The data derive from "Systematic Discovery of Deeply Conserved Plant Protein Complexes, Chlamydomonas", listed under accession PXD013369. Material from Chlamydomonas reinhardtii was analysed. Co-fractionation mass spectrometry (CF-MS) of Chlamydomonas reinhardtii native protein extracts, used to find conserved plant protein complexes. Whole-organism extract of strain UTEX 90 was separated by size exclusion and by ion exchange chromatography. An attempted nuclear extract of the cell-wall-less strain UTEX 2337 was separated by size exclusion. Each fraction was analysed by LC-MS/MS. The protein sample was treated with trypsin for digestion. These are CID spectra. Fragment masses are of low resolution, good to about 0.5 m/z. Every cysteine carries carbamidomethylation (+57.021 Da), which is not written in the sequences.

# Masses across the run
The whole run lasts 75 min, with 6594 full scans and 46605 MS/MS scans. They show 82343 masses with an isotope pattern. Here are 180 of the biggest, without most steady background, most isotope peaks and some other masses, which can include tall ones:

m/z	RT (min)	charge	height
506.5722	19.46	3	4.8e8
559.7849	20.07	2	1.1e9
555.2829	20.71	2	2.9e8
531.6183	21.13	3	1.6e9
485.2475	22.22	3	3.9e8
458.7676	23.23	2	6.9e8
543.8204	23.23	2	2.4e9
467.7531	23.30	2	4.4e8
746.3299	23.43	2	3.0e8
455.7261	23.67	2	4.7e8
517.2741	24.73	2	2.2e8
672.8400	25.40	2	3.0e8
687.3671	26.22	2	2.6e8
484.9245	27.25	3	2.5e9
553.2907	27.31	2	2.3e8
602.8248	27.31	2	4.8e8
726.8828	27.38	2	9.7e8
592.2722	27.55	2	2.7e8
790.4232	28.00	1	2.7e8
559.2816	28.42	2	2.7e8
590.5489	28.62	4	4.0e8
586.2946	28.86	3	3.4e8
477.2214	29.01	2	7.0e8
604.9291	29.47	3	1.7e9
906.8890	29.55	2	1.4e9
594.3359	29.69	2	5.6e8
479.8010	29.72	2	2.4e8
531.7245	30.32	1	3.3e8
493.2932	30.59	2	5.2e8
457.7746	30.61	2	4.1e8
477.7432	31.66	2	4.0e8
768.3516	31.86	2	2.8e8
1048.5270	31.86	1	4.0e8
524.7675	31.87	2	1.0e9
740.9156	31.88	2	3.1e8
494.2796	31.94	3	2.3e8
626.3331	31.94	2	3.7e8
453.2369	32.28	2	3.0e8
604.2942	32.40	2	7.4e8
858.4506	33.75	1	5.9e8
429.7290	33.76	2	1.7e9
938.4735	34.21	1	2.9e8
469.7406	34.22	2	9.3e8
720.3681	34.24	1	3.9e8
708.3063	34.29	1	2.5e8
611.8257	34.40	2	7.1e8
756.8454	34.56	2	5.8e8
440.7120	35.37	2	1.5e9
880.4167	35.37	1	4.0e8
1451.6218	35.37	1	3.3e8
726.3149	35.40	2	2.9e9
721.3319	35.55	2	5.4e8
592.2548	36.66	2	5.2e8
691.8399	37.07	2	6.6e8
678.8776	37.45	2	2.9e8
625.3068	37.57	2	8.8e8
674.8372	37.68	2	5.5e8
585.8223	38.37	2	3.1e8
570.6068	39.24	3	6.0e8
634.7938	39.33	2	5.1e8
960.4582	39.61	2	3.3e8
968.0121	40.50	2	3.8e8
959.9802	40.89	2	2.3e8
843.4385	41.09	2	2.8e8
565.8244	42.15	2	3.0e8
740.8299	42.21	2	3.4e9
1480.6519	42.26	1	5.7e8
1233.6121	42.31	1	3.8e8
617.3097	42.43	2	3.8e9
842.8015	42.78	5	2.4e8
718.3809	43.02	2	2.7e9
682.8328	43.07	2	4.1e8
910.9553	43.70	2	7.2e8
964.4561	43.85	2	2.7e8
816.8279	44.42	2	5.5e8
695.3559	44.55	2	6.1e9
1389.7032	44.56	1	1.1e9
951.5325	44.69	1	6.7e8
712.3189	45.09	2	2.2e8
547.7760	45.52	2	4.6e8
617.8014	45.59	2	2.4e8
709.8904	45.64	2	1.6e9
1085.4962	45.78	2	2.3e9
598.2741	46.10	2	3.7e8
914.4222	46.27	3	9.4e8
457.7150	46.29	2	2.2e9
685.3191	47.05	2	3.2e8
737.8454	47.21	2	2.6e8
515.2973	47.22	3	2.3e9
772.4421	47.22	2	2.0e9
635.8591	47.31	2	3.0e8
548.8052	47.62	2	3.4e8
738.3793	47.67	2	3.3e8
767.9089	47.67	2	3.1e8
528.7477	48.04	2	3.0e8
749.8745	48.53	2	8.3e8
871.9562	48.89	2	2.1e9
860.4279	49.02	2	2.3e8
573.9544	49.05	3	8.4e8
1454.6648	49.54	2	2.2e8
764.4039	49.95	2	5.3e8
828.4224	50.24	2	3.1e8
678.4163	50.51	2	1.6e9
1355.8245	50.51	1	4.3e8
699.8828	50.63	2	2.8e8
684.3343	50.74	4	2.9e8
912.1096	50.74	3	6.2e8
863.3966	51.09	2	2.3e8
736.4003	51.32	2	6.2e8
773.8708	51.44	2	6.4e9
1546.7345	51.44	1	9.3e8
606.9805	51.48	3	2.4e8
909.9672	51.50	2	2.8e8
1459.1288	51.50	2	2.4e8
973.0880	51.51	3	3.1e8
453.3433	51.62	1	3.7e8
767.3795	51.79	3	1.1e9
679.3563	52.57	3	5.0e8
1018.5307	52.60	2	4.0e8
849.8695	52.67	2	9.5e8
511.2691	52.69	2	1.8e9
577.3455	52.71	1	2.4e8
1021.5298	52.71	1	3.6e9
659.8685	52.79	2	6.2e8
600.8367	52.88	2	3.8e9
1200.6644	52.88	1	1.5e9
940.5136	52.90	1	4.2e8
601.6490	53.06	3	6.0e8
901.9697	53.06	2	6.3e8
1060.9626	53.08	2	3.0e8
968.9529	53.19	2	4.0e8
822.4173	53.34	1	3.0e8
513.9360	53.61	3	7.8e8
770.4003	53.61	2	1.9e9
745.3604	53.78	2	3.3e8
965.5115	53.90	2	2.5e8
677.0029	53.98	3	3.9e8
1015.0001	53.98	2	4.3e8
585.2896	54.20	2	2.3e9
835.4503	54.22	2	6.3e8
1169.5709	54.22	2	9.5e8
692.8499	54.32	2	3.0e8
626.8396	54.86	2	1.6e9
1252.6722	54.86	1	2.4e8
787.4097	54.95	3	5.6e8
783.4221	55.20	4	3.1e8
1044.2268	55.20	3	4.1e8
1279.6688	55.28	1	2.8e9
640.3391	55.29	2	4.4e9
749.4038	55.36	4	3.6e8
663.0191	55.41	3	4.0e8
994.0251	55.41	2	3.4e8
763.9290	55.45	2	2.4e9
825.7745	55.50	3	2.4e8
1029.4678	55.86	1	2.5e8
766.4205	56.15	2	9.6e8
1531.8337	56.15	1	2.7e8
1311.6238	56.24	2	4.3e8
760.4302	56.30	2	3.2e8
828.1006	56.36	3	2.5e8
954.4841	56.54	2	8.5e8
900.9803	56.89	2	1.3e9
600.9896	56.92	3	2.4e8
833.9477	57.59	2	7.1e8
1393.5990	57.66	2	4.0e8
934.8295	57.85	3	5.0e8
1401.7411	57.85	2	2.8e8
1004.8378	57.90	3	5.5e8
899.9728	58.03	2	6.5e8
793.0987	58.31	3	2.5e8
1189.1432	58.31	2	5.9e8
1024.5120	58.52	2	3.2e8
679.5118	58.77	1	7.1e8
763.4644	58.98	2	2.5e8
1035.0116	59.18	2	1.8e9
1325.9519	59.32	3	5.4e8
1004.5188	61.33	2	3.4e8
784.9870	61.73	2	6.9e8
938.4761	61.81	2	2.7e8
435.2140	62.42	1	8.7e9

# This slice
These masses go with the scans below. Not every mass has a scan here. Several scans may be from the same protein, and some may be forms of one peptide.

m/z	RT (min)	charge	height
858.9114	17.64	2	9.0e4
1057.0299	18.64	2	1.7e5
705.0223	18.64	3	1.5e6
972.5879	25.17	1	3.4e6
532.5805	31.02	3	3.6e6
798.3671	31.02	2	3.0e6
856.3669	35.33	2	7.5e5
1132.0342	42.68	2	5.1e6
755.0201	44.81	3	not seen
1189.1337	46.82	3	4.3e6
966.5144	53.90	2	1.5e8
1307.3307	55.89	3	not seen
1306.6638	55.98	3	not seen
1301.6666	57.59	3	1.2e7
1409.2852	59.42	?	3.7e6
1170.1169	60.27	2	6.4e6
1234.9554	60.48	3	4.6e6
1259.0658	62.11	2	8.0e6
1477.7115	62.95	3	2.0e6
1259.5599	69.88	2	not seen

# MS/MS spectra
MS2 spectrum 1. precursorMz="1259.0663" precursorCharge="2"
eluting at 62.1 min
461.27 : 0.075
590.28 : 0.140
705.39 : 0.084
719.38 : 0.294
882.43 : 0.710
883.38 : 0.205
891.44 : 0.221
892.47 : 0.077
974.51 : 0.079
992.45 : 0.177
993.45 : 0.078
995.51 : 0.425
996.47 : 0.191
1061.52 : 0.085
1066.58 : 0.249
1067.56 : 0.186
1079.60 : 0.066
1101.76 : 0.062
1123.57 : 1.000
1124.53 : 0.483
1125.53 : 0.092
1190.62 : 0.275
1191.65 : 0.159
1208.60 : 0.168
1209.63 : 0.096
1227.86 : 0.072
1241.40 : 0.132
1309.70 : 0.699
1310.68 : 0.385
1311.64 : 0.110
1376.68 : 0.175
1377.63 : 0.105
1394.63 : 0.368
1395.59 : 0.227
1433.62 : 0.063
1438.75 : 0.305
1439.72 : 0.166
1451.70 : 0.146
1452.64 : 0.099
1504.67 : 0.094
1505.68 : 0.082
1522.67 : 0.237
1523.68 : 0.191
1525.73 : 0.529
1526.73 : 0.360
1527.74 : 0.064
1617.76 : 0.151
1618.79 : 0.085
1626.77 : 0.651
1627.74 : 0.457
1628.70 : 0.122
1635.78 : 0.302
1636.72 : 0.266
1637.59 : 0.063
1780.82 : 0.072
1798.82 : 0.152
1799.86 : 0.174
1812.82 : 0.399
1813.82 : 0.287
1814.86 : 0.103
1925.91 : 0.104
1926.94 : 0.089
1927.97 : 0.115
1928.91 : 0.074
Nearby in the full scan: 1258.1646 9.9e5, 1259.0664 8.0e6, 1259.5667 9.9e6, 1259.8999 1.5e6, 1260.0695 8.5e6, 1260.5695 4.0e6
Fragment assignments: 461.27 (y5), 590.28 (y6 +E), 719.38 (y7 +E), 882.43 (y8 +Y), 995.51 (y9 +L), 1066.58 (y10 +A), 1123.57 (y11 +G), 1309.70 (y12 +W), 1438.75 (y13 +E), 1525.73 (y14 +S), 1626.77 (y15 +T), 1812.82 (y16 +W), 1925.91 (y17 +L), 1101.76 (y19++ +FE), 705.39 (b6), 891.44 (b7 +W), 992.45 (b8 +T), 1079.60 (b9 +S), 1208.60 (b10 +E), 1394.63 (b11 +W), 1451.70 (b12 +G), 1522.67 (b13 +A), 1635.78 (b14 +L), 1798.82 (b15 +Y), 1927.97 (b16 +E), 974.51 (b8-H2O), 1061.52 (b9-H2O), 1190.62 (b10-H2O), 1376.68 (b11-H2O), 1433.62 (b12-H2O), 1504.67 (b13-H2O), 1617.76 (b14-H2O), 1780.82 (b15-H2O), 883.38 (y8 isotope), 892.47 (b7 isotope), 993.45 (b8 isotope), 996.47 (y9 isotope), 1067.56 (y10 isotope), 1124.53 (y11 isotope), 1191.65 (b10-H2O isotope), 1209.63 (b10 isotope), 1310.68 (y12 isotope), 1377.63 (b11-H2O isotope), 1395.59 (b11 isotope), 1439.72 (y13 isotope), 1452.64 (b12 isotope), 1505.68 (b13-H2O isotope), 1523.68 (b13 isotope), 1526.73 (y14 isotope), 1618.79 (b14-H2O isotope), 1627.74 (y15 isotope), 1636.72 (b14 isotope), 1799.86 (b15 isotope), 1813.82 (y16 isotope), 1926.94 (y17 isotope), 1928.91 (b16 isotope)
Candidates:
1) DEAFELWTSEWGALYEEGSAAR - 99%
From: methylenetetrahydrofolate reductase (NADH) (CHLRE_10g433600v5, A0A2K3DA10)

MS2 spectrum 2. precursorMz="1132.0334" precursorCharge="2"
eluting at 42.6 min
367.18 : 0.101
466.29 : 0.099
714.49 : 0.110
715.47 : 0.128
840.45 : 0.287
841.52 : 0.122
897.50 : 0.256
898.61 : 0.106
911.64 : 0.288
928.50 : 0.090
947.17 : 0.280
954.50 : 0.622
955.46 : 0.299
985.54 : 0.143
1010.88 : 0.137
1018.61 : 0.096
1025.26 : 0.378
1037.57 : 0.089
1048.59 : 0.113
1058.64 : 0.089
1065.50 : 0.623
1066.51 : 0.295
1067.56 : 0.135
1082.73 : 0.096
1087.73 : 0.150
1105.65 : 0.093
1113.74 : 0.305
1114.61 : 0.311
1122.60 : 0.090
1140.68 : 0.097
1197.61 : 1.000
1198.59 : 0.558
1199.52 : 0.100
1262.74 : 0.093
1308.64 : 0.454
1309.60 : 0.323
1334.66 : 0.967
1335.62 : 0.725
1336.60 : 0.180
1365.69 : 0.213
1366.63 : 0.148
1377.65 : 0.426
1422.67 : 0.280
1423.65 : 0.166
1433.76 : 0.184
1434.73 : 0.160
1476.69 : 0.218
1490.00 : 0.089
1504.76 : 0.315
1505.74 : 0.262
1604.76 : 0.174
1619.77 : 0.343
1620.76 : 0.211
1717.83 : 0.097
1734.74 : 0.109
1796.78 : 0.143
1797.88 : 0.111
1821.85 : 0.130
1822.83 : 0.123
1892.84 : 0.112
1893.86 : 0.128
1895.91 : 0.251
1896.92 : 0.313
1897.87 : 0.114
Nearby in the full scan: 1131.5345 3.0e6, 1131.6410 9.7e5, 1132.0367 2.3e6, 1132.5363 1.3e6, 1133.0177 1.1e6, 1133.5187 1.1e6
Fragment assignments: 367.18 (y3 +YGK), 466.29 (y4 +V), 840.45 (y8), 897.50 (y9 +G), 954.50 (y10 +G), 1140.68 (y11 +W), 1197.61 (y12 +G), 1334.66 (y13 +H), 1433.76 (y14 +V), 1504.76 (y15 +A), 1619.77 (y16 +D), 1734.74 (y17 +D), 1821.85 (y18 +S), 911.64 (y18++), 1892.84 (y19 +A), 947.17 (y19++), 1025.26 (y21++ +GV), 928.50 (b10), 1065.50 (b11 +H), 1308.64 (b13 +GW), 1365.69 (b14 +G), 1422.67 (b15 +G), 1796.78 (b19), 1895.91 (b20 +V), 1058.64 (b22++ +YG), 1717.83 (y17-NH3), 1048.59 (b11-NH3), 1037.57 (a11), 841.52 (y8 isotope), 898.61 (y9 isotope), 955.46 (y10 isotope), 1066.51 (b11 isotope), 1198.59 (y12 isotope), 1309.60 (b13 isotope), 1335.62 (y13 isotope), 1366.63 (b14 isotope), 1423.65 (b15 isotope), 1434.73 (y14 isotope), 1505.74 (y15 isotope), 1620.76 (y16 isotope), 1797.88 (b19 isotope), 1822.83 (y18 isotope), 1893.86 (y19 isotope), 1896.92 (b20 isotope)
Candidates:
1) VNGVASDDAVHGWGGPGGYVYGK at M+1 - 99%
From: methylenetetrahydrofolate reductase (NADH) (CHLRE_10g433600v5, A0A2K3DA10)

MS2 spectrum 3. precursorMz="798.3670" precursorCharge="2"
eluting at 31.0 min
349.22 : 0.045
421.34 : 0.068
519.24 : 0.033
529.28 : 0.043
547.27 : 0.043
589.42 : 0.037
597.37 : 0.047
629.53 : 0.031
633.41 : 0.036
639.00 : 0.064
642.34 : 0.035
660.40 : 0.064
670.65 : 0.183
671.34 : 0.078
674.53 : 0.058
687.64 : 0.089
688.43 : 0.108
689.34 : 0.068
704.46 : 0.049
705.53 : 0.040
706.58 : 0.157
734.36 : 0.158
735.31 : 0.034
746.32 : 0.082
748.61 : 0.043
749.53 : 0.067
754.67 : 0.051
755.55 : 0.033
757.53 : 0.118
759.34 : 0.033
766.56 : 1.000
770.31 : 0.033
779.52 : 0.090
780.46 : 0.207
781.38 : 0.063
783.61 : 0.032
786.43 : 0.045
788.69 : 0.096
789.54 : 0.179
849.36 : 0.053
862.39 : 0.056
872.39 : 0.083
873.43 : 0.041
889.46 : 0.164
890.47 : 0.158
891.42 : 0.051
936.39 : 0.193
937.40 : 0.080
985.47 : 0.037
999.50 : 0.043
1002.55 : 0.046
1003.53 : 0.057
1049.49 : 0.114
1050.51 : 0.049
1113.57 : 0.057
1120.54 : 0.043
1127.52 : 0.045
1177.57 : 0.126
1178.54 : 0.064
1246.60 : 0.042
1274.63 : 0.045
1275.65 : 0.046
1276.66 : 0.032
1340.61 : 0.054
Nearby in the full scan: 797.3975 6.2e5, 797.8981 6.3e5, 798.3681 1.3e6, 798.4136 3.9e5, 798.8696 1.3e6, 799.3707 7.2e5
Fragment assignments: 597.37 (y4), 734.36 (y5 +H), 849.36 (y6 +D), 936.39 (y7 +S), 1049.49 (y8 +L), 1120.54 (y9 +A), 1177.57 (y10 +G), 589.42 (y10++), 1340.61 (y11 +Y), 706.58 (y12++ +A), 547.27 (b6), 660.40 (b7 +L), 862.39 (b9 +SD), 999.50 (b10 +H), 1127.52 (b11 +Q), 1274.63 (b12 +F), 529.28 (b6-H2O), 642.34 (b7-H2O), 519.24 (a6), 1246.60 (a12), 789.54 (p-H2O++), 735.31 (y5 isotope), 937.40 (y7 isotope), 1050.51 (y8 isotope), 1178.54 (y10 isotope), 1275.65 (b12 isotope)
Candidates:
1) SPAYGALSDHQFM[Oxidation]R - 99%
From: methylenetetrahydrofolate reductase (NADH) (CHLRE_10g433600v5, A0A2K3DA10)

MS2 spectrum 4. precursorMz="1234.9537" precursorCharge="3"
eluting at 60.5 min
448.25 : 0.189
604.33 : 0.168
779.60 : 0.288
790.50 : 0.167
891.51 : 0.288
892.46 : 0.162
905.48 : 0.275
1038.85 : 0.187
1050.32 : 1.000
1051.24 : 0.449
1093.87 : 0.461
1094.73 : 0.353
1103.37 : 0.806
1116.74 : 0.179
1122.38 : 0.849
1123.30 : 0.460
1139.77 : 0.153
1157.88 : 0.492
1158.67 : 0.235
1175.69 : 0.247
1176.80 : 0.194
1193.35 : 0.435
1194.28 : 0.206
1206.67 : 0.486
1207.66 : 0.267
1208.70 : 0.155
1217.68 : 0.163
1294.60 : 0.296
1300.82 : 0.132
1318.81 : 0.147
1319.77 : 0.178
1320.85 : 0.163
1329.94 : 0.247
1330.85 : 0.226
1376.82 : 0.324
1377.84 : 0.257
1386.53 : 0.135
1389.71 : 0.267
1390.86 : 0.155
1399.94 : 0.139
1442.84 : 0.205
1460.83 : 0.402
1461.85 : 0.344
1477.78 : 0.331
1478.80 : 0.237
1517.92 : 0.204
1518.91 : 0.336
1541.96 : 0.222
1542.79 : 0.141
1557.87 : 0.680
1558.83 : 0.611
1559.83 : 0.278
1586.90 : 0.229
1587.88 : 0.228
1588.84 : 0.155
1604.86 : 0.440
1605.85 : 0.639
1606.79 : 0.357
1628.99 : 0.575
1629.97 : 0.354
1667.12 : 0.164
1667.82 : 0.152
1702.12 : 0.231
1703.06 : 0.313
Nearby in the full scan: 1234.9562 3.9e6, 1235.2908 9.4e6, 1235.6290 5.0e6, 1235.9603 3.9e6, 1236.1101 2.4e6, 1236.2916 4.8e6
Fragment assignments: 448.25 (y4), 604.33 (y6 +GV), 790.50 (y7 +W), 891.51 (y8 +T), 1175.69 (y11 +NAV), 1557.87 (y15), 779.60 (y15++), 1628.99 (y16 +A), 1050.32 (y21++), 1093.87 (y22++ +S), 1157.88 (y24++ +AG), 1193.35 (y25++ +A), 1294.60 (y27++ +TT), 1329.94 (y28++ +A), 1386.53 (y29++ +L), 1667.12 (y34++), 1116.74 (b11), 1217.68 (b12 +T), 1318.81 (b13 +T), 1389.71 (b14 +A), 1517.92 (b16 +AG), 1604.86 (b17 +S), 1300.82 (b13-H2O), 1586.90 (b17-H2O), 1122.38 (y23++ or b24++), 1442.84 (b15-H2O or y14-H2O), 1460.83 (y14 or b15), 892.46 (y8 isotope), 1176.80 (y11 isotope), 1390.86 (b14 isotope), 1558.83 (y15 isotope), 1587.88 (b17-H2O isotope), 1629.97 (y16 isotope)
Candidates:
1) LDAAPSITYLATTAAGSPAGNMAPDAVNAVTWGVFPGK - 90%
From: methylenetetrahydrofolate reductase (NADH) (CHLRE_10g433600v5, A0A2K3DA10)

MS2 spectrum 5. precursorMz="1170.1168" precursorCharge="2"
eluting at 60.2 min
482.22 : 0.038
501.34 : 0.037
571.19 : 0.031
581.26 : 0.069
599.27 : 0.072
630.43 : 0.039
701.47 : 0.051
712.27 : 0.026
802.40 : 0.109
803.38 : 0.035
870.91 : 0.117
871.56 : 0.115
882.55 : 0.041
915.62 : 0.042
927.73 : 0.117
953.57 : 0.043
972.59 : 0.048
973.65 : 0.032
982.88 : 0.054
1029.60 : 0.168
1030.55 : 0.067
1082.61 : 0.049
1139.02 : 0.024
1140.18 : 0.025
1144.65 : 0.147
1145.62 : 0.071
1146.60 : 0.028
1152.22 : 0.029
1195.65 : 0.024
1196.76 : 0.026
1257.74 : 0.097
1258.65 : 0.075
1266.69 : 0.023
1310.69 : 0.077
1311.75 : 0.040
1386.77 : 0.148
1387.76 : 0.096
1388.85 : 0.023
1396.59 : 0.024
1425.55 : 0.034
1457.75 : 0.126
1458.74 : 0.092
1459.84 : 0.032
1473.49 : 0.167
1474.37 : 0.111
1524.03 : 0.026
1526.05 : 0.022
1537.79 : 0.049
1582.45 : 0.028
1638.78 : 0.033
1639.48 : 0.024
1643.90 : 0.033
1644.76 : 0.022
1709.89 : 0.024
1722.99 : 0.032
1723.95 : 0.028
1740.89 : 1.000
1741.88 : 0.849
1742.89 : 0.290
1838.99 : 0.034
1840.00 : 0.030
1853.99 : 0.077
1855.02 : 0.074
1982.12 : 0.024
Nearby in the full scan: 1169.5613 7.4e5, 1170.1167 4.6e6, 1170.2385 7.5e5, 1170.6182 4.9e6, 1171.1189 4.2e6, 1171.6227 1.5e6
Fragment assignments: 501.34 (y5), 630.43 (y6 +E), 701.47 (y7 +A), 802.40 (y8 +T), 915.62 (y9 +L), 972.59 (y10 +G), 1029.60 (y11 +G), 1144.65 (y12 +D), 1257.74 (y13 +L), 1386.77 (y14 +E), 1457.75 (y15 +A), 1643.90 (y16 +W), 1740.89 (y17 +P), 870.91 (y17++), 1853.99 (y18 +L), 927.73 (y18++), 599.27 (b6), 882.55 (b8 +PW), 953.57 (b9 +A), 1082.61 (b10 +E), 1195.65 (b11 +L), 1310.69 (b12 +D), 1537.79 (b15 +GGL), 1638.78 (b16 +T), 1709.89 (b17 +A), 1838.99 (b18 +E), 1722.99 (y17-H2O), 581.26 (b6-H2O), 803.38 (y8 isotope), 973.65 (y10 isotope), 1030.55 (y11 isotope), 1145.62 (y12 isotope), 1258.65 (y13 isotope), 1311.75 (b12 isotope), 1387.76 (y14 isotope), 1458.74 (y15 isotope), 1644.76 (y16 isotope), 1741.88 (y17 isotope), 1840.00 (b18 isotope), 1855.02 (y18 isotope)
Candidates:
1) GEVSLLPWAELDGGLTAEAAAIR - 99%
From: methylenetetrahydrofolate reductase (NADH) (CHLRE_10g433600v5, A0A2K3DA10)

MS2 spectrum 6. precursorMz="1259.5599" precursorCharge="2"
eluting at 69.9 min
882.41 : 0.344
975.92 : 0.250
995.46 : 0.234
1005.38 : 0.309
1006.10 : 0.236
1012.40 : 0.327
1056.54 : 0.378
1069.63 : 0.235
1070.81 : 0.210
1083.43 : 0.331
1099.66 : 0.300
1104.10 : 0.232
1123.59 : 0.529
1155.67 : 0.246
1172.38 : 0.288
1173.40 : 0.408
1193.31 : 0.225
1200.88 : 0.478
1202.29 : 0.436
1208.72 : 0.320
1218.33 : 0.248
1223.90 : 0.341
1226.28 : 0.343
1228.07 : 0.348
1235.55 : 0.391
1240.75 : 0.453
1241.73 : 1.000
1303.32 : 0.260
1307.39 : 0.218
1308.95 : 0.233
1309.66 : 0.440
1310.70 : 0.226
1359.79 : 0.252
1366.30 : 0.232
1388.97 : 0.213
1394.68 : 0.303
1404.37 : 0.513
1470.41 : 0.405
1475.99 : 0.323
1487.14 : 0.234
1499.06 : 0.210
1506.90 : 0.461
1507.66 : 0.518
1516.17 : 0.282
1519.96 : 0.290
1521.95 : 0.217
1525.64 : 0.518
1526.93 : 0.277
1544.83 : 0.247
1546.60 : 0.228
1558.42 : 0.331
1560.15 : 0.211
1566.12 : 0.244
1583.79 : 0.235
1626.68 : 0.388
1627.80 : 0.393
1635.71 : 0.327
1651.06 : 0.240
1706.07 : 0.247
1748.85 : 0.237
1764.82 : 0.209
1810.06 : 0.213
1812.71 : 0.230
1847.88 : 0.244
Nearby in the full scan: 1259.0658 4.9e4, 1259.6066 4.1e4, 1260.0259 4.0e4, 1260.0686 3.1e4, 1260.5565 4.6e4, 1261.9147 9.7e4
Fragment assignments: 882.41 (y8), 995.46 (y9 +L), 1123.59 (y11 +GA), 1309.66 (y12 +W), 1525.64 (y14 +SE), 1626.68 (y15 +T), 1812.71 (y16 +W), 1394.68 (b11), 1635.71 (b14 +GAL), 1310.70 (y12 isotope), 1627.80 (y15 isotope)
Candidates:
1) DEAFELWTSEWGALYEEGSAAR at M+1 - 80%
2) none of these - 20%
From: methylenetetrahydrofolate reductase (NADH) (CHLRE_10g433600v5, A0A2K3DA10), if the peptide is right

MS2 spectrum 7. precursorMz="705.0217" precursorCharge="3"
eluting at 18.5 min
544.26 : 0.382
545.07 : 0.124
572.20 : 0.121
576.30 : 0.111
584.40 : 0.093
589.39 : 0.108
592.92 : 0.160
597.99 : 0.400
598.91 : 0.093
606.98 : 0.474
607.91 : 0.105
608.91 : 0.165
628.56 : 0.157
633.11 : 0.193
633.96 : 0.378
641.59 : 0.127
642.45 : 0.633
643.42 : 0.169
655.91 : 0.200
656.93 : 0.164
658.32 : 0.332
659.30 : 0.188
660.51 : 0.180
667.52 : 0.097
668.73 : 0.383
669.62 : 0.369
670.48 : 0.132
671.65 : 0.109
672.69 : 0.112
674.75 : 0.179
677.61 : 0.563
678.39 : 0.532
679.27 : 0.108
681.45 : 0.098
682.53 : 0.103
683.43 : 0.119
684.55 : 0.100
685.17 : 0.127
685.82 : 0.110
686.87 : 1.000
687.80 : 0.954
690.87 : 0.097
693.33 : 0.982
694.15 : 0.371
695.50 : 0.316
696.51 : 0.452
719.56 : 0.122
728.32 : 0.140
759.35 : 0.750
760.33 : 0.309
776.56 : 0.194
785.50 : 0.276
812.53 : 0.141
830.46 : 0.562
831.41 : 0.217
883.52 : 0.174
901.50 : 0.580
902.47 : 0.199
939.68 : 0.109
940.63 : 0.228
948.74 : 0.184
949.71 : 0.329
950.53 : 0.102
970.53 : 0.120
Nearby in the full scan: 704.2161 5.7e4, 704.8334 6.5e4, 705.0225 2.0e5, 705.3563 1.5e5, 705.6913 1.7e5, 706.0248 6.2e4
Fragment assignments: 544.26 (y6), 658.32 (y7 +N), 759.35 (y8 +T), 830.46 (y9 +A), 901.50 (y10 +A), 949.71 (y20++), 970.53 (b9), 606.98 (b12++ +NGA), 642.45 (b13++ +A), 728.32 (b15++ +AT), 785.50 (b16++ +N), 545.07 (y6 isotope), 659.30 (y7 isotope), 760.33 (y8 isotope), 831.41 (y9 isotope), 902.47 (y10 isotope)
Candidates:
1) SQSEDKPVVNGAAATNPAGTAK - 90%
From: Uncharacterized protein (CHLRE_06g289950v5, A0A2K3DQ74)

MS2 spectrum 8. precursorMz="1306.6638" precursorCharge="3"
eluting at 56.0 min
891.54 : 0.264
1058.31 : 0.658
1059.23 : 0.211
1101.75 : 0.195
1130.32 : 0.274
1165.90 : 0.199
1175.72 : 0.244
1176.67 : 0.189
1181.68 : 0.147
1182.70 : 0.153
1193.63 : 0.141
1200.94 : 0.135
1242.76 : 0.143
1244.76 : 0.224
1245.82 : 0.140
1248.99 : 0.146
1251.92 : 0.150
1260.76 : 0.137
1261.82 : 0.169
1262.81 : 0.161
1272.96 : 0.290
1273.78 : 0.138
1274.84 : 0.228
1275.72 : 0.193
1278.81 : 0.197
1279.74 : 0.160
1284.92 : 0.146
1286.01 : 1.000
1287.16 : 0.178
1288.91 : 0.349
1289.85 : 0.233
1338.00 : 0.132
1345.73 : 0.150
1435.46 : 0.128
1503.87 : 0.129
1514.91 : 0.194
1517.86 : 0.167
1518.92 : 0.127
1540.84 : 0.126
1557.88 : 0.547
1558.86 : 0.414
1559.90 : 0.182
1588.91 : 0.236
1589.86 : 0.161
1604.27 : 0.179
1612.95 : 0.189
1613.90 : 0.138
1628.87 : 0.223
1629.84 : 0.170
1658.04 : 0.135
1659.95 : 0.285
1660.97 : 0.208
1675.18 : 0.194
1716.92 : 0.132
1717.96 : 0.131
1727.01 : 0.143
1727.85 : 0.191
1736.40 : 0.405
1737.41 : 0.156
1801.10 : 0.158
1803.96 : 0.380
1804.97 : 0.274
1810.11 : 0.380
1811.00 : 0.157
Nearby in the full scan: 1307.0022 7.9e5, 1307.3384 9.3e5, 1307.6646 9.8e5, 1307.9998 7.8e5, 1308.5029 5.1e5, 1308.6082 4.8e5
Relative to scan 4, this peptide measures about 215.13 Da heavier. The peaks in common include scan 4's y8, y11, y15 and y16.
Fragment assignments: 891.54 (y8), 1175.72 (y11 +NAV), 1274.84 (y12 +V), 1345.73 (y13 +A), 1557.88 (y15 +PD), 1628.87 (y16 +A), 1058.31 (y21++), 1101.75 (y22++ +S), 1130.32 (y23++ +G), 1165.90 (y24++ +A), 1251.92 (y26++ +TA), 1338.00 (y28++ +AT), 1675.18 (y34++), 1244.76 (b12), 1517.86 (b15 +ATT), 1588.91 (b16 +A), 1659.95 (b17 +A), 1716.92 (b18 +G), 1803.96 (b19 +S), 1658.04 (b34++), 1540.84 (y15-NH3), 1727.01 (b36-H2O++), 1176.67 (y11 isotope), 1245.82 (b12 isotope), 1275.72 (y12 isotope), 1518.92 (b15 isotope), 1558.86 (y15 isotope), 1589.86 (b16 isotope), 1629.84 (y16 isotope), 1660.97 (b17 isotope), 1717.96 (b18 isotope), 1804.97 (b19 isotope)
Candidates:
1) AKLDAAPSITYLATTAAGSPAGNM[Oxidation]APDAVNAVTWGVFPGK - 90%
From: methylenetetrahydrofolate reductase (NADH) (CHLRE_10g433600v5, A0A2K3DA10)

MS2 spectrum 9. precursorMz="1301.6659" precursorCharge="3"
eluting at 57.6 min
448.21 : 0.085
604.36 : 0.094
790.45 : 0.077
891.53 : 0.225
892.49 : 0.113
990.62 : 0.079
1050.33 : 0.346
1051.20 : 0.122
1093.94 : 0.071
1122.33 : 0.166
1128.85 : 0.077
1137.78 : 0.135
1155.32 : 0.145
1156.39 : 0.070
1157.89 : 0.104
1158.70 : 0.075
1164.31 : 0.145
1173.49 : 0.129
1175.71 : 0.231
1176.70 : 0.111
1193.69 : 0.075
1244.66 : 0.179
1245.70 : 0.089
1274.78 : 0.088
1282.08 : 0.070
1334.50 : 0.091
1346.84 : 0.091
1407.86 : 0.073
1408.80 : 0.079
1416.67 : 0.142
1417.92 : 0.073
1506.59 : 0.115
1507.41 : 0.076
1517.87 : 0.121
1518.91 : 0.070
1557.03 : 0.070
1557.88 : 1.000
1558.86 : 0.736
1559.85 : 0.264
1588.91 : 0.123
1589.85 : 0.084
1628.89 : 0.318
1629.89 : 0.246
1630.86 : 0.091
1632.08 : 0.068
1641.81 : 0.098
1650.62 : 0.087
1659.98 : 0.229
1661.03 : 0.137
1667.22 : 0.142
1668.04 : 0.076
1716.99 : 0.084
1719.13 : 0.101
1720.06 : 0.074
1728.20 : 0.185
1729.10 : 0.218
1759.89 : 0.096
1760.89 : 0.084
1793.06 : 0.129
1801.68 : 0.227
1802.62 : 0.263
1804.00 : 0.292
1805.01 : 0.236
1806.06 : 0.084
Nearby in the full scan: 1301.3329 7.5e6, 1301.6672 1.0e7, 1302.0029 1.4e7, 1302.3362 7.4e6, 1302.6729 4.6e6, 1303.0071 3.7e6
Against scan 8, this peptide measures about 14.99 Da lighter. Shared peaks include scan 8's b17, b18, b19, y8, y11, y12, y15 and y16. Shifted by that mass, divided by the ion's charge: that scan's b34++ to 1650.62, y21++ to 1050.33, y22++ to 1093.94, y34++ to 1667.22.
Fragment assignments: 448.21 (y4), 604.36 (y6 +GV), 790.45 (y7 +W), 891.53 (y8 +T), 990.62 (y9 +V), 1175.71 (y11 +NA), 1274.78 (y12 +V), 1557.88 (y15 +PDA), 1628.89 (y16 +A), 1759.89 (y17 +M), 1050.33 (y21++), 1093.94 (y22++ +S), 1193.69 (y25++ +AAG), 1667.22 (y34++), 1416.67 (b14), 1517.87 (b15 +T), 1588.91 (b16 +A), 1659.98 (b17 +A), 1716.99 (b18 +G), 1804.00 (b19 +S), 1173.49 (b25++), 1650.62 (b34++), 1793.06 (b37-H2O++), 892.49 (y8 isotope), 1176.70 (y11 isotope), 1558.86 (y15 isotope), 1589.85 (b16 isotope), 1629.89 (y16 isotope), 1661.03 (b17 isotope), 1760.89 (y17 isotope), 1805.01 (b19 isotope)
Candidates:
1) AKLDAAPSITYLATTAAGSPAGN[Deamidated]MAPDAVNAVTWGVFPGK - 55%
2) AKLDAAPSITYLATTAAGSPAGNMAPDAVNAVTWGVFPGK at M+1 - 20%
3) AKLDAAPSITYLATTAAGSPAGNMAPDAVN[Deamidated]AVTWGVFPGK - 15%
From: methylenetetrahydrofolate reductase (NADH) (CHLRE_10g433600v5, A0A2K3DA10)

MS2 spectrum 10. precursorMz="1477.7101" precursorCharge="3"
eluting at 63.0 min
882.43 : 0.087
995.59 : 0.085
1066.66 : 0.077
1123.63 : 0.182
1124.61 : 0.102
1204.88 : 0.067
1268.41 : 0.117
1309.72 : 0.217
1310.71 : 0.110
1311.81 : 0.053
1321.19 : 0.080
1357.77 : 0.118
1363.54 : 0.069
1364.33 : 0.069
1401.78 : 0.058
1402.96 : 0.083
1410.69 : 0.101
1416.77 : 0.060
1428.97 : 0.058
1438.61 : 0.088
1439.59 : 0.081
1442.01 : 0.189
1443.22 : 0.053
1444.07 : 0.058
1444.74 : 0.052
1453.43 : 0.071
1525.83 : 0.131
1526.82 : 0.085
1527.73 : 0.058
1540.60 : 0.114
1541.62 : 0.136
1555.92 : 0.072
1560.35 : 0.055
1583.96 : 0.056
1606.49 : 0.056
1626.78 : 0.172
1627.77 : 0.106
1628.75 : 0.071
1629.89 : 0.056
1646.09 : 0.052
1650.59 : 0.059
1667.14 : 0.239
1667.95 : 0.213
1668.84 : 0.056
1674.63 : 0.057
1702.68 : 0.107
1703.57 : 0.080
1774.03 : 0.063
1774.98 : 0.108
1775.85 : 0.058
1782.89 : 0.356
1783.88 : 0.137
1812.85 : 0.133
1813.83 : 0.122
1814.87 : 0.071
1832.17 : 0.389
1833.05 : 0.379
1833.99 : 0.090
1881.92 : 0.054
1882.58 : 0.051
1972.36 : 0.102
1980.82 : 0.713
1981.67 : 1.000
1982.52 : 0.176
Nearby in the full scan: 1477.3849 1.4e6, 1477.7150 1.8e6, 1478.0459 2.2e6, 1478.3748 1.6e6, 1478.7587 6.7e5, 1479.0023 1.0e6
Fragment assignments: 882.43 (y8), 995.59 (y9 +L), 1066.66 (y10 +A), 1123.63 (y11 +G), 1309.72 (y12 +W), 1438.61 (y13 +E), 1525.83 (y14 +S), 1626.78 (y15 +T), 1812.85 (y16 +W), 1667.14 (y29++), 1702.68 (y30++ +A), 1832.17 (y32++ +VC), 1980.82 (y35++ +PTV), 1410.69 (b13-H2O), 1124.61 (y11 isotope), 1310.71 (y12 isotope), 1439.59 (y13 isotope), 1526.82 (y14 isotope), 1627.77 (y15 isotope), 1813.83 (y16 isotope)
Candidates:
1) EVIQPTVVCAPSFAVWKDEAFELWTSEWGALYEEGSAAR at M+2 - 90%
From: methylenetetrahydrofolate reductase (NADH) (CHLRE_10g433600v5, A0A2K3DA10)

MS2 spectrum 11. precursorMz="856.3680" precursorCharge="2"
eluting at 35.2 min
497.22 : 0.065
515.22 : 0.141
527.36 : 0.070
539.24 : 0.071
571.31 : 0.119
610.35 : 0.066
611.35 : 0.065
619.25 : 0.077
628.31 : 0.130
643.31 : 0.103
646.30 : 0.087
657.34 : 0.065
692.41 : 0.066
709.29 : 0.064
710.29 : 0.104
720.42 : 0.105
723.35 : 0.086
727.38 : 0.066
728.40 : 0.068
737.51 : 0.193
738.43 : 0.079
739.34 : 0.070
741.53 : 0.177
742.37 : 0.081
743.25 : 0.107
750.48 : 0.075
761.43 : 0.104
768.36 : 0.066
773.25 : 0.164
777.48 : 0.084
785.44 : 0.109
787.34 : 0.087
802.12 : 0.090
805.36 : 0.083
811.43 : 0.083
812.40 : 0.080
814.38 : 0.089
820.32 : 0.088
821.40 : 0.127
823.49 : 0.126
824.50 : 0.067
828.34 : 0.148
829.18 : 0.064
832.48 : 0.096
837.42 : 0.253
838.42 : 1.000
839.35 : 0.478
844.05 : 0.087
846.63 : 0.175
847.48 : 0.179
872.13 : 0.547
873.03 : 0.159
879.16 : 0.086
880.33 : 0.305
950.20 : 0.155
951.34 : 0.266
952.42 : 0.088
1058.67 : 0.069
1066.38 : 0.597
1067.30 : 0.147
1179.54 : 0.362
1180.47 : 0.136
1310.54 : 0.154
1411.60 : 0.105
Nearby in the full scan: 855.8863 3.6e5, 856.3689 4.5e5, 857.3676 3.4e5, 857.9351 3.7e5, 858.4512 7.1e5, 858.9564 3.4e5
Fragment assignments: 619.25 (y5), 720.42 (y6 +T), 880.33 (y7 +C), 951.34 (y8 +A), 1066.38 (y9 +D), 1179.54 (y10 +L), 1310.54 (y11 +M), 1411.60 (y12 +T), 777.48 (y14++ +AA), 646.30 (b7), 761.43 (b8 +D), 832.48 (b9 +A), 768.36 (y14-H2O++), 515.22 (b6-H2O), 628.31 (b7-H2O), 743.25 (b8-H2O), 814.38 (b9-H2O), 847.48 (p-H2O++), 952.42 (y8 isotope), 1067.30 (y9 isotope), 1180.47 (y10 isotope)
Candidates:
1) SAAATMLDACTDEEAR - 99%
From: PHD-type domain-containing protein (CHLRE_14g614151v5, A0A2K3CXH1)

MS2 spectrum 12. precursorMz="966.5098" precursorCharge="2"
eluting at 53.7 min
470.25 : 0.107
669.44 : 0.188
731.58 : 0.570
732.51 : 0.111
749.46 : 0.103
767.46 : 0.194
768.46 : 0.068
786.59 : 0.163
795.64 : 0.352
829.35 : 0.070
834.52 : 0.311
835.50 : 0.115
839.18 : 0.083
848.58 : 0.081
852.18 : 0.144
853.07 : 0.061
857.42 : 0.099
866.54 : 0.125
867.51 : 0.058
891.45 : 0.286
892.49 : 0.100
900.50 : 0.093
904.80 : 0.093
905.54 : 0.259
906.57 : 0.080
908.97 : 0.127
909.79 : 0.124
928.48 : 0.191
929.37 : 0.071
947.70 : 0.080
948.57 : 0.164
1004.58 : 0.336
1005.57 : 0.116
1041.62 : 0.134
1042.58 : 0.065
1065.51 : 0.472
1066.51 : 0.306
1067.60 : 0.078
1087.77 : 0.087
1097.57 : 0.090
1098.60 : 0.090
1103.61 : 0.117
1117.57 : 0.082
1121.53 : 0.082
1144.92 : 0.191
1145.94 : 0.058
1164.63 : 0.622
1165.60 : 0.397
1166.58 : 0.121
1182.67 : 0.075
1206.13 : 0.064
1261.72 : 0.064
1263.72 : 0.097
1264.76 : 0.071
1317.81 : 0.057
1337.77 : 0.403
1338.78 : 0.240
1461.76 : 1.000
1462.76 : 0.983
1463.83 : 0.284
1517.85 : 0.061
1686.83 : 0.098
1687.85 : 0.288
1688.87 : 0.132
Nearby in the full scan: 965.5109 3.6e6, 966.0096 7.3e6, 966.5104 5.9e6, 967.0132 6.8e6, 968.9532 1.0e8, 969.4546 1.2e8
Fragment assignments: 834.52 (y7), 905.54 (y8 +A), 1065.51 (y9 +C), 1164.63 (y10 +V), 1263.72 (y11 +V), 1461.76 (y13 +PT), 731.58 (y13++), 795.64 (y14++ +Q), 852.18 (y15++ +I), 470.25 (b4), 767.46 (b7 +PTV), 866.54 (b8 +V), 1097.57 (b10 +CA), 786.59 (y14-H2O++), 749.46 (b7-H2O), 848.58 (b8-H2O), 768.46 (b7 isotope), 835.50 (y7 isotope), 867.51 (b8 isotope), 906.57 (y8 isotope), 1066.51 (y9 isotope), 1165.60 (y10 isotope), 1462.76 (y13 isotope)
Candidates:
1) EVIQPTVVCAPSFAVWK at M+1 - 99%
From: methylenetetrahydrofolate reductase (NADH) (CHLRE_10g433600v5, A0A2K3DA10)

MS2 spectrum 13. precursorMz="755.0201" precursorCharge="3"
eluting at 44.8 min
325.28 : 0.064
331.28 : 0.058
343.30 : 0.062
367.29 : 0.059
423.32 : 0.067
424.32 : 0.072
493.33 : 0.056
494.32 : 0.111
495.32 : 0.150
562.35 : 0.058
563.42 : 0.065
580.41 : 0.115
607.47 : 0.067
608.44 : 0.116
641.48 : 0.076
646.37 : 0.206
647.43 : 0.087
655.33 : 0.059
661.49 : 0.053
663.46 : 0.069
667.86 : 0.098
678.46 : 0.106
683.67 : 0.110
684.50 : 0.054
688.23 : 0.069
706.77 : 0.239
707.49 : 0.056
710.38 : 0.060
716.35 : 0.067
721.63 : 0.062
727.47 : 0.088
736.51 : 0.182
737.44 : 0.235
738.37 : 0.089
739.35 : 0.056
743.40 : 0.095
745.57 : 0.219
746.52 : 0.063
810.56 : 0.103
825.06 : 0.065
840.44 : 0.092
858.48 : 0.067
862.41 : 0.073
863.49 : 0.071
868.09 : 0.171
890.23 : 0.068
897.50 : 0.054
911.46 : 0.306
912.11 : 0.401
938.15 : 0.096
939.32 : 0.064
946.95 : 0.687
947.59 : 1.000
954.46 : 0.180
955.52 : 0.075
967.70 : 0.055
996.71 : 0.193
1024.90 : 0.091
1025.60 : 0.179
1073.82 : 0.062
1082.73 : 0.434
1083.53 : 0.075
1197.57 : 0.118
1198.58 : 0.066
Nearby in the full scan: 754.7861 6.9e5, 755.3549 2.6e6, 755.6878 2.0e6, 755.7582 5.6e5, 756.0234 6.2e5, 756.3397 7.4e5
Fragment assignments: 367.29 (y3 +YGK), 743.40 (y7), 840.44 (y8 +P), 897.50 (y9 +G), 954.46 (y10 +G), 1197.57 (y12 +GW), 667.86 (y13++ +H), 810.56 (y16++ +DAV), 868.09 (y17++ +D), 911.46 (y18++ +S), 946.95 (y19++ +A), 996.71 (y20++ +V), 1024.90 (y21++ +G), 1082.73 (y22++ +N[Deamidated]), 655.33 (b13++), 938.15 (y19-H2O++), 424.32 (b5-H2O), 646.37 (b13-H2O++), 683.67 (b14++ or y21+++), 955.52 (y10 isotope), 1198.58 (y12 isotope)
Candidates:
1) VN[Deamidated]GVASDDAVHGWGGPGGYVYGK - 75%
2) none of these - 25%
From: methylenetetrahydrofolate reductase (NADH) (CHLRE_10g433600v5, A0A2K3DA10), if the peptide is right

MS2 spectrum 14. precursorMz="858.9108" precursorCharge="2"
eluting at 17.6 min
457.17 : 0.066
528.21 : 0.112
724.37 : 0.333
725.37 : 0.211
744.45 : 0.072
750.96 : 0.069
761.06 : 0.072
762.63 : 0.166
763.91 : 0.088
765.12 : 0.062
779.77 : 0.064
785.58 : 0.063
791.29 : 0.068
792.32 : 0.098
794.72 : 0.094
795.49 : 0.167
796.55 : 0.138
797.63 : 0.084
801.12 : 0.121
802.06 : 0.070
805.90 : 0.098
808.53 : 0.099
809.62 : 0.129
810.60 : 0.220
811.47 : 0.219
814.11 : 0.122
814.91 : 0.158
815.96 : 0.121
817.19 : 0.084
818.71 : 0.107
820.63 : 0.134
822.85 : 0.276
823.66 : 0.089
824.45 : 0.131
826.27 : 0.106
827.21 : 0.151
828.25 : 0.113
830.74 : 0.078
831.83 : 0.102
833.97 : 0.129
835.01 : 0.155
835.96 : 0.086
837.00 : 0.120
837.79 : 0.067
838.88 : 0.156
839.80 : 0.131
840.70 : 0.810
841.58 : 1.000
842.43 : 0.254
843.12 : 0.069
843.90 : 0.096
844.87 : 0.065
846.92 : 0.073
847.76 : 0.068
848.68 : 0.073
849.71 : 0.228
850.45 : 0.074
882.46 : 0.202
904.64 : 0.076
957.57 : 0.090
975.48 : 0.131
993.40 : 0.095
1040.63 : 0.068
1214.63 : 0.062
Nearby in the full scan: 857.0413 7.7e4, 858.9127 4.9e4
Fragment assignments: 457.17 (y4), 528.21 (y5 +A), 724.37 (y7 +PV), 795.49 (y8 +A), 882.46 (y9 +S), 1040.63 (y11 +SA), 1214.63 (y13 +SS), 744.45 (y16++ +GTD), 779.77 (y17++ +A), 993.40 (b12), 975.48 (b12-H2O)
Candidates:
1) ASAGTDSSSASAPVAGQPR - 99%
From: CID domain-containing protein (CHLRE_03g171000v5, A0A2K3DX31)

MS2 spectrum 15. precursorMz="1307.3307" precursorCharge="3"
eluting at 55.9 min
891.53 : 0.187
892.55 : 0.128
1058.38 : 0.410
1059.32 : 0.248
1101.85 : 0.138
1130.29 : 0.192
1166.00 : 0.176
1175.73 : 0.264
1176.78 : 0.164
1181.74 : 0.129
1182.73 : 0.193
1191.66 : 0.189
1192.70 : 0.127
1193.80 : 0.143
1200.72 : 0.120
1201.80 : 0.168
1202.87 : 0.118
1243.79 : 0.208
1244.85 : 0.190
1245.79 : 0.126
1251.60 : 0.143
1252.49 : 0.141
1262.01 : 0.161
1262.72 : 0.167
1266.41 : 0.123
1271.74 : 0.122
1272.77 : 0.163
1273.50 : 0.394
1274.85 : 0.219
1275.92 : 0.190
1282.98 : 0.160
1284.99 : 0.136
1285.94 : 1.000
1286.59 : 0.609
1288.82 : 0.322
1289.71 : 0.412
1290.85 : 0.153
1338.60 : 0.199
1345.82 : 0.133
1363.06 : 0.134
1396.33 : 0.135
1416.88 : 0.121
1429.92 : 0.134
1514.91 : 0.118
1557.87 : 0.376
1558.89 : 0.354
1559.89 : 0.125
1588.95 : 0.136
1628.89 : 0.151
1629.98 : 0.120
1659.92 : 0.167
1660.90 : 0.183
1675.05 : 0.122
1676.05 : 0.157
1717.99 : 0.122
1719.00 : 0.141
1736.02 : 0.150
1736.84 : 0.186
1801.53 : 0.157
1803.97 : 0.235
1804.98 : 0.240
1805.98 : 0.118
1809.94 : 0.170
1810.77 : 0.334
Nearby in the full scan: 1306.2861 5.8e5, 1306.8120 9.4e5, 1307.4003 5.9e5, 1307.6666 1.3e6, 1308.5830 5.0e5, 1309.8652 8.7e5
Fragment assignments: 891.53 (y8), 1175.73 (y11 +NAV), 1274.85 (y12 +V), 1345.82 (y13 +A), 1557.87 (y15 +PD), 1628.89 (y16 +A), 1058.38 (y21++), 1201.80 (y25++), 1416.88 (b14), 1588.95 (b16 +TA), 1659.92 (b17 +A), 1181.74 (b25++), 1429.92 (b30++), 1514.91 (b32++ +AV), 1809.94 (b37++), 1803.97 (y37++ or b19), 892.55 (y8 isotope), 1176.78 (y11 isotope), 1275.92 (y12 isotope), 1558.89 (y15 isotope), 1629.98 (y16 isotope), 1660.90 (b17 isotope)
Candidates:
1) AKLDAAPSITYLATTAAGSPAGN[Deamidated]M[Oxidation]APDAVNAVTWGVFPGK at M+1 - 65%
2) AKLDAAPSITYLATTAAGSPAGNM[Oxidation]APDAVNAVTWGVFPGK at M+2 - 15%
3) none of these - 20%
From: methylenetetrahydrofolate reductase (NADH) (CHLRE_10g433600v5, A0A2K3DA10)

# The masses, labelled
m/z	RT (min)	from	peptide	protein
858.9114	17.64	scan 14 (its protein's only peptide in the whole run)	ASAGTDSSSASAPVAGQPR	CID domain-containing protein (A0A2K3DX31) (rests on one peptide)
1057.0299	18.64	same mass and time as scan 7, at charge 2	SQSEDKPVVNGAAATNPAGTAK	Uncharacterized protein (A0A2K3DQ74)
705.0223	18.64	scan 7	SQSEDKPVVNGAAATNPAGTAK	Uncharacterized protein (A0A2K3DQ74)
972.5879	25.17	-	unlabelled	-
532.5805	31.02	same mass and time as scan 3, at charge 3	SPAYGALSDHQFM[Oxidation]R	methylenetetrahydrofolate reductase (NADH) (A0A2K3DA10)
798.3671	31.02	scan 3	SPAYGALSDHQFM[Oxidation]R	methylenetetrahydrofolate reductase (NADH) (A0A2K3DA10)
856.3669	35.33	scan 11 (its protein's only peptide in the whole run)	SAAATMLDACTDEEAR	PHD-type domain-containing protein (A0A2K3CXH1) (rests on one peptide)
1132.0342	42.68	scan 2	VNGVASDDAVHGWGGPGGYVYGK at M+1	methylenetetrahydrofolate reductase (NADH) (A0A2K3DA10)
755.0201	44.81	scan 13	VN[Deamidated]GVASDDAVHGWGGPGGYVYGK (uncertain)	methylenetetrahydrofolate reductase (NADH) (A0A2K3DA10), if the peptide is right
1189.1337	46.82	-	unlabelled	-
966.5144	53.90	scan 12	EVIQPTVVCAPSFAVWK at M+1	methylenetetrahydrofolate reductase (NADH) (A0A2K3DA10)
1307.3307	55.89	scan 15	AKLDAAPSITYLATTAAGSPAGN[Deamidated]M[Oxidation]APDAVNAVTWGVFPGK at M+1 (uncertain)	methylenetetrahydrofolate reductase (NADH) (A0A2K3DA10)
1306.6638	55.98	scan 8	AKLDAAPSITYLATTAAGSPAGNM[Oxidation]APDAVNAVTWGVFPGK	methylenetetrahydrofolate reductase (NADH) (A0A2K3DA10)
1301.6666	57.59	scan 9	AKLDAAPSITYLATTAAGSPAGN[Deamidated]MAPDAVNAVTWGVFPGK (uncertain)	methylenetetrahydrofolate reductase (NADH) (A0A2K3DA10)
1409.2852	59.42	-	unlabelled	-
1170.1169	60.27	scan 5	GEVSLLPWAELDGGLTAEAAAIR	methylenetetrahydrofolate reductase (NADH) (A0A2K3DA10)
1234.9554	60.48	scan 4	LDAAPSITYLATTAAGSPAGNMAPDAVNAVTWGVFPGK	methylenetetrahydrofolate reductase (NADH) (A0A2K3DA10)
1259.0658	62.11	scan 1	DEAFELWTSEWGALYEEGSAAR	methylenetetrahydrofolate reductase (NADH) (A0A2K3DA10)
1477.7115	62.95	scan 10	EVIQPTVVCAPSFAVWKDEAFELWTSEWGALYEEGSAAR at M+2	methylenetetrahydrofolate reductase (NADH) (A0A2K3DA10)
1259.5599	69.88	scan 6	DEAFELWTSEWGALYEEGSAAR at M+1 (uncertain)	methylenetetrahydrofolate reductase (NADH) (A0A2K3DA10), if the peptide is right

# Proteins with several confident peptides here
- Scans 1, 2, 3, 4, 5, 8, 9, 10, 12 and 15: 8 peptides of methylenetetrahydrofolate reductase (NADH) (CHLRE_10g433600v5, A0A2K3DA10). These scans cover residues 361-374, 410-432, 452-474 and 491-569 of its 600 residues. Scans 6 and 13 may belong here too.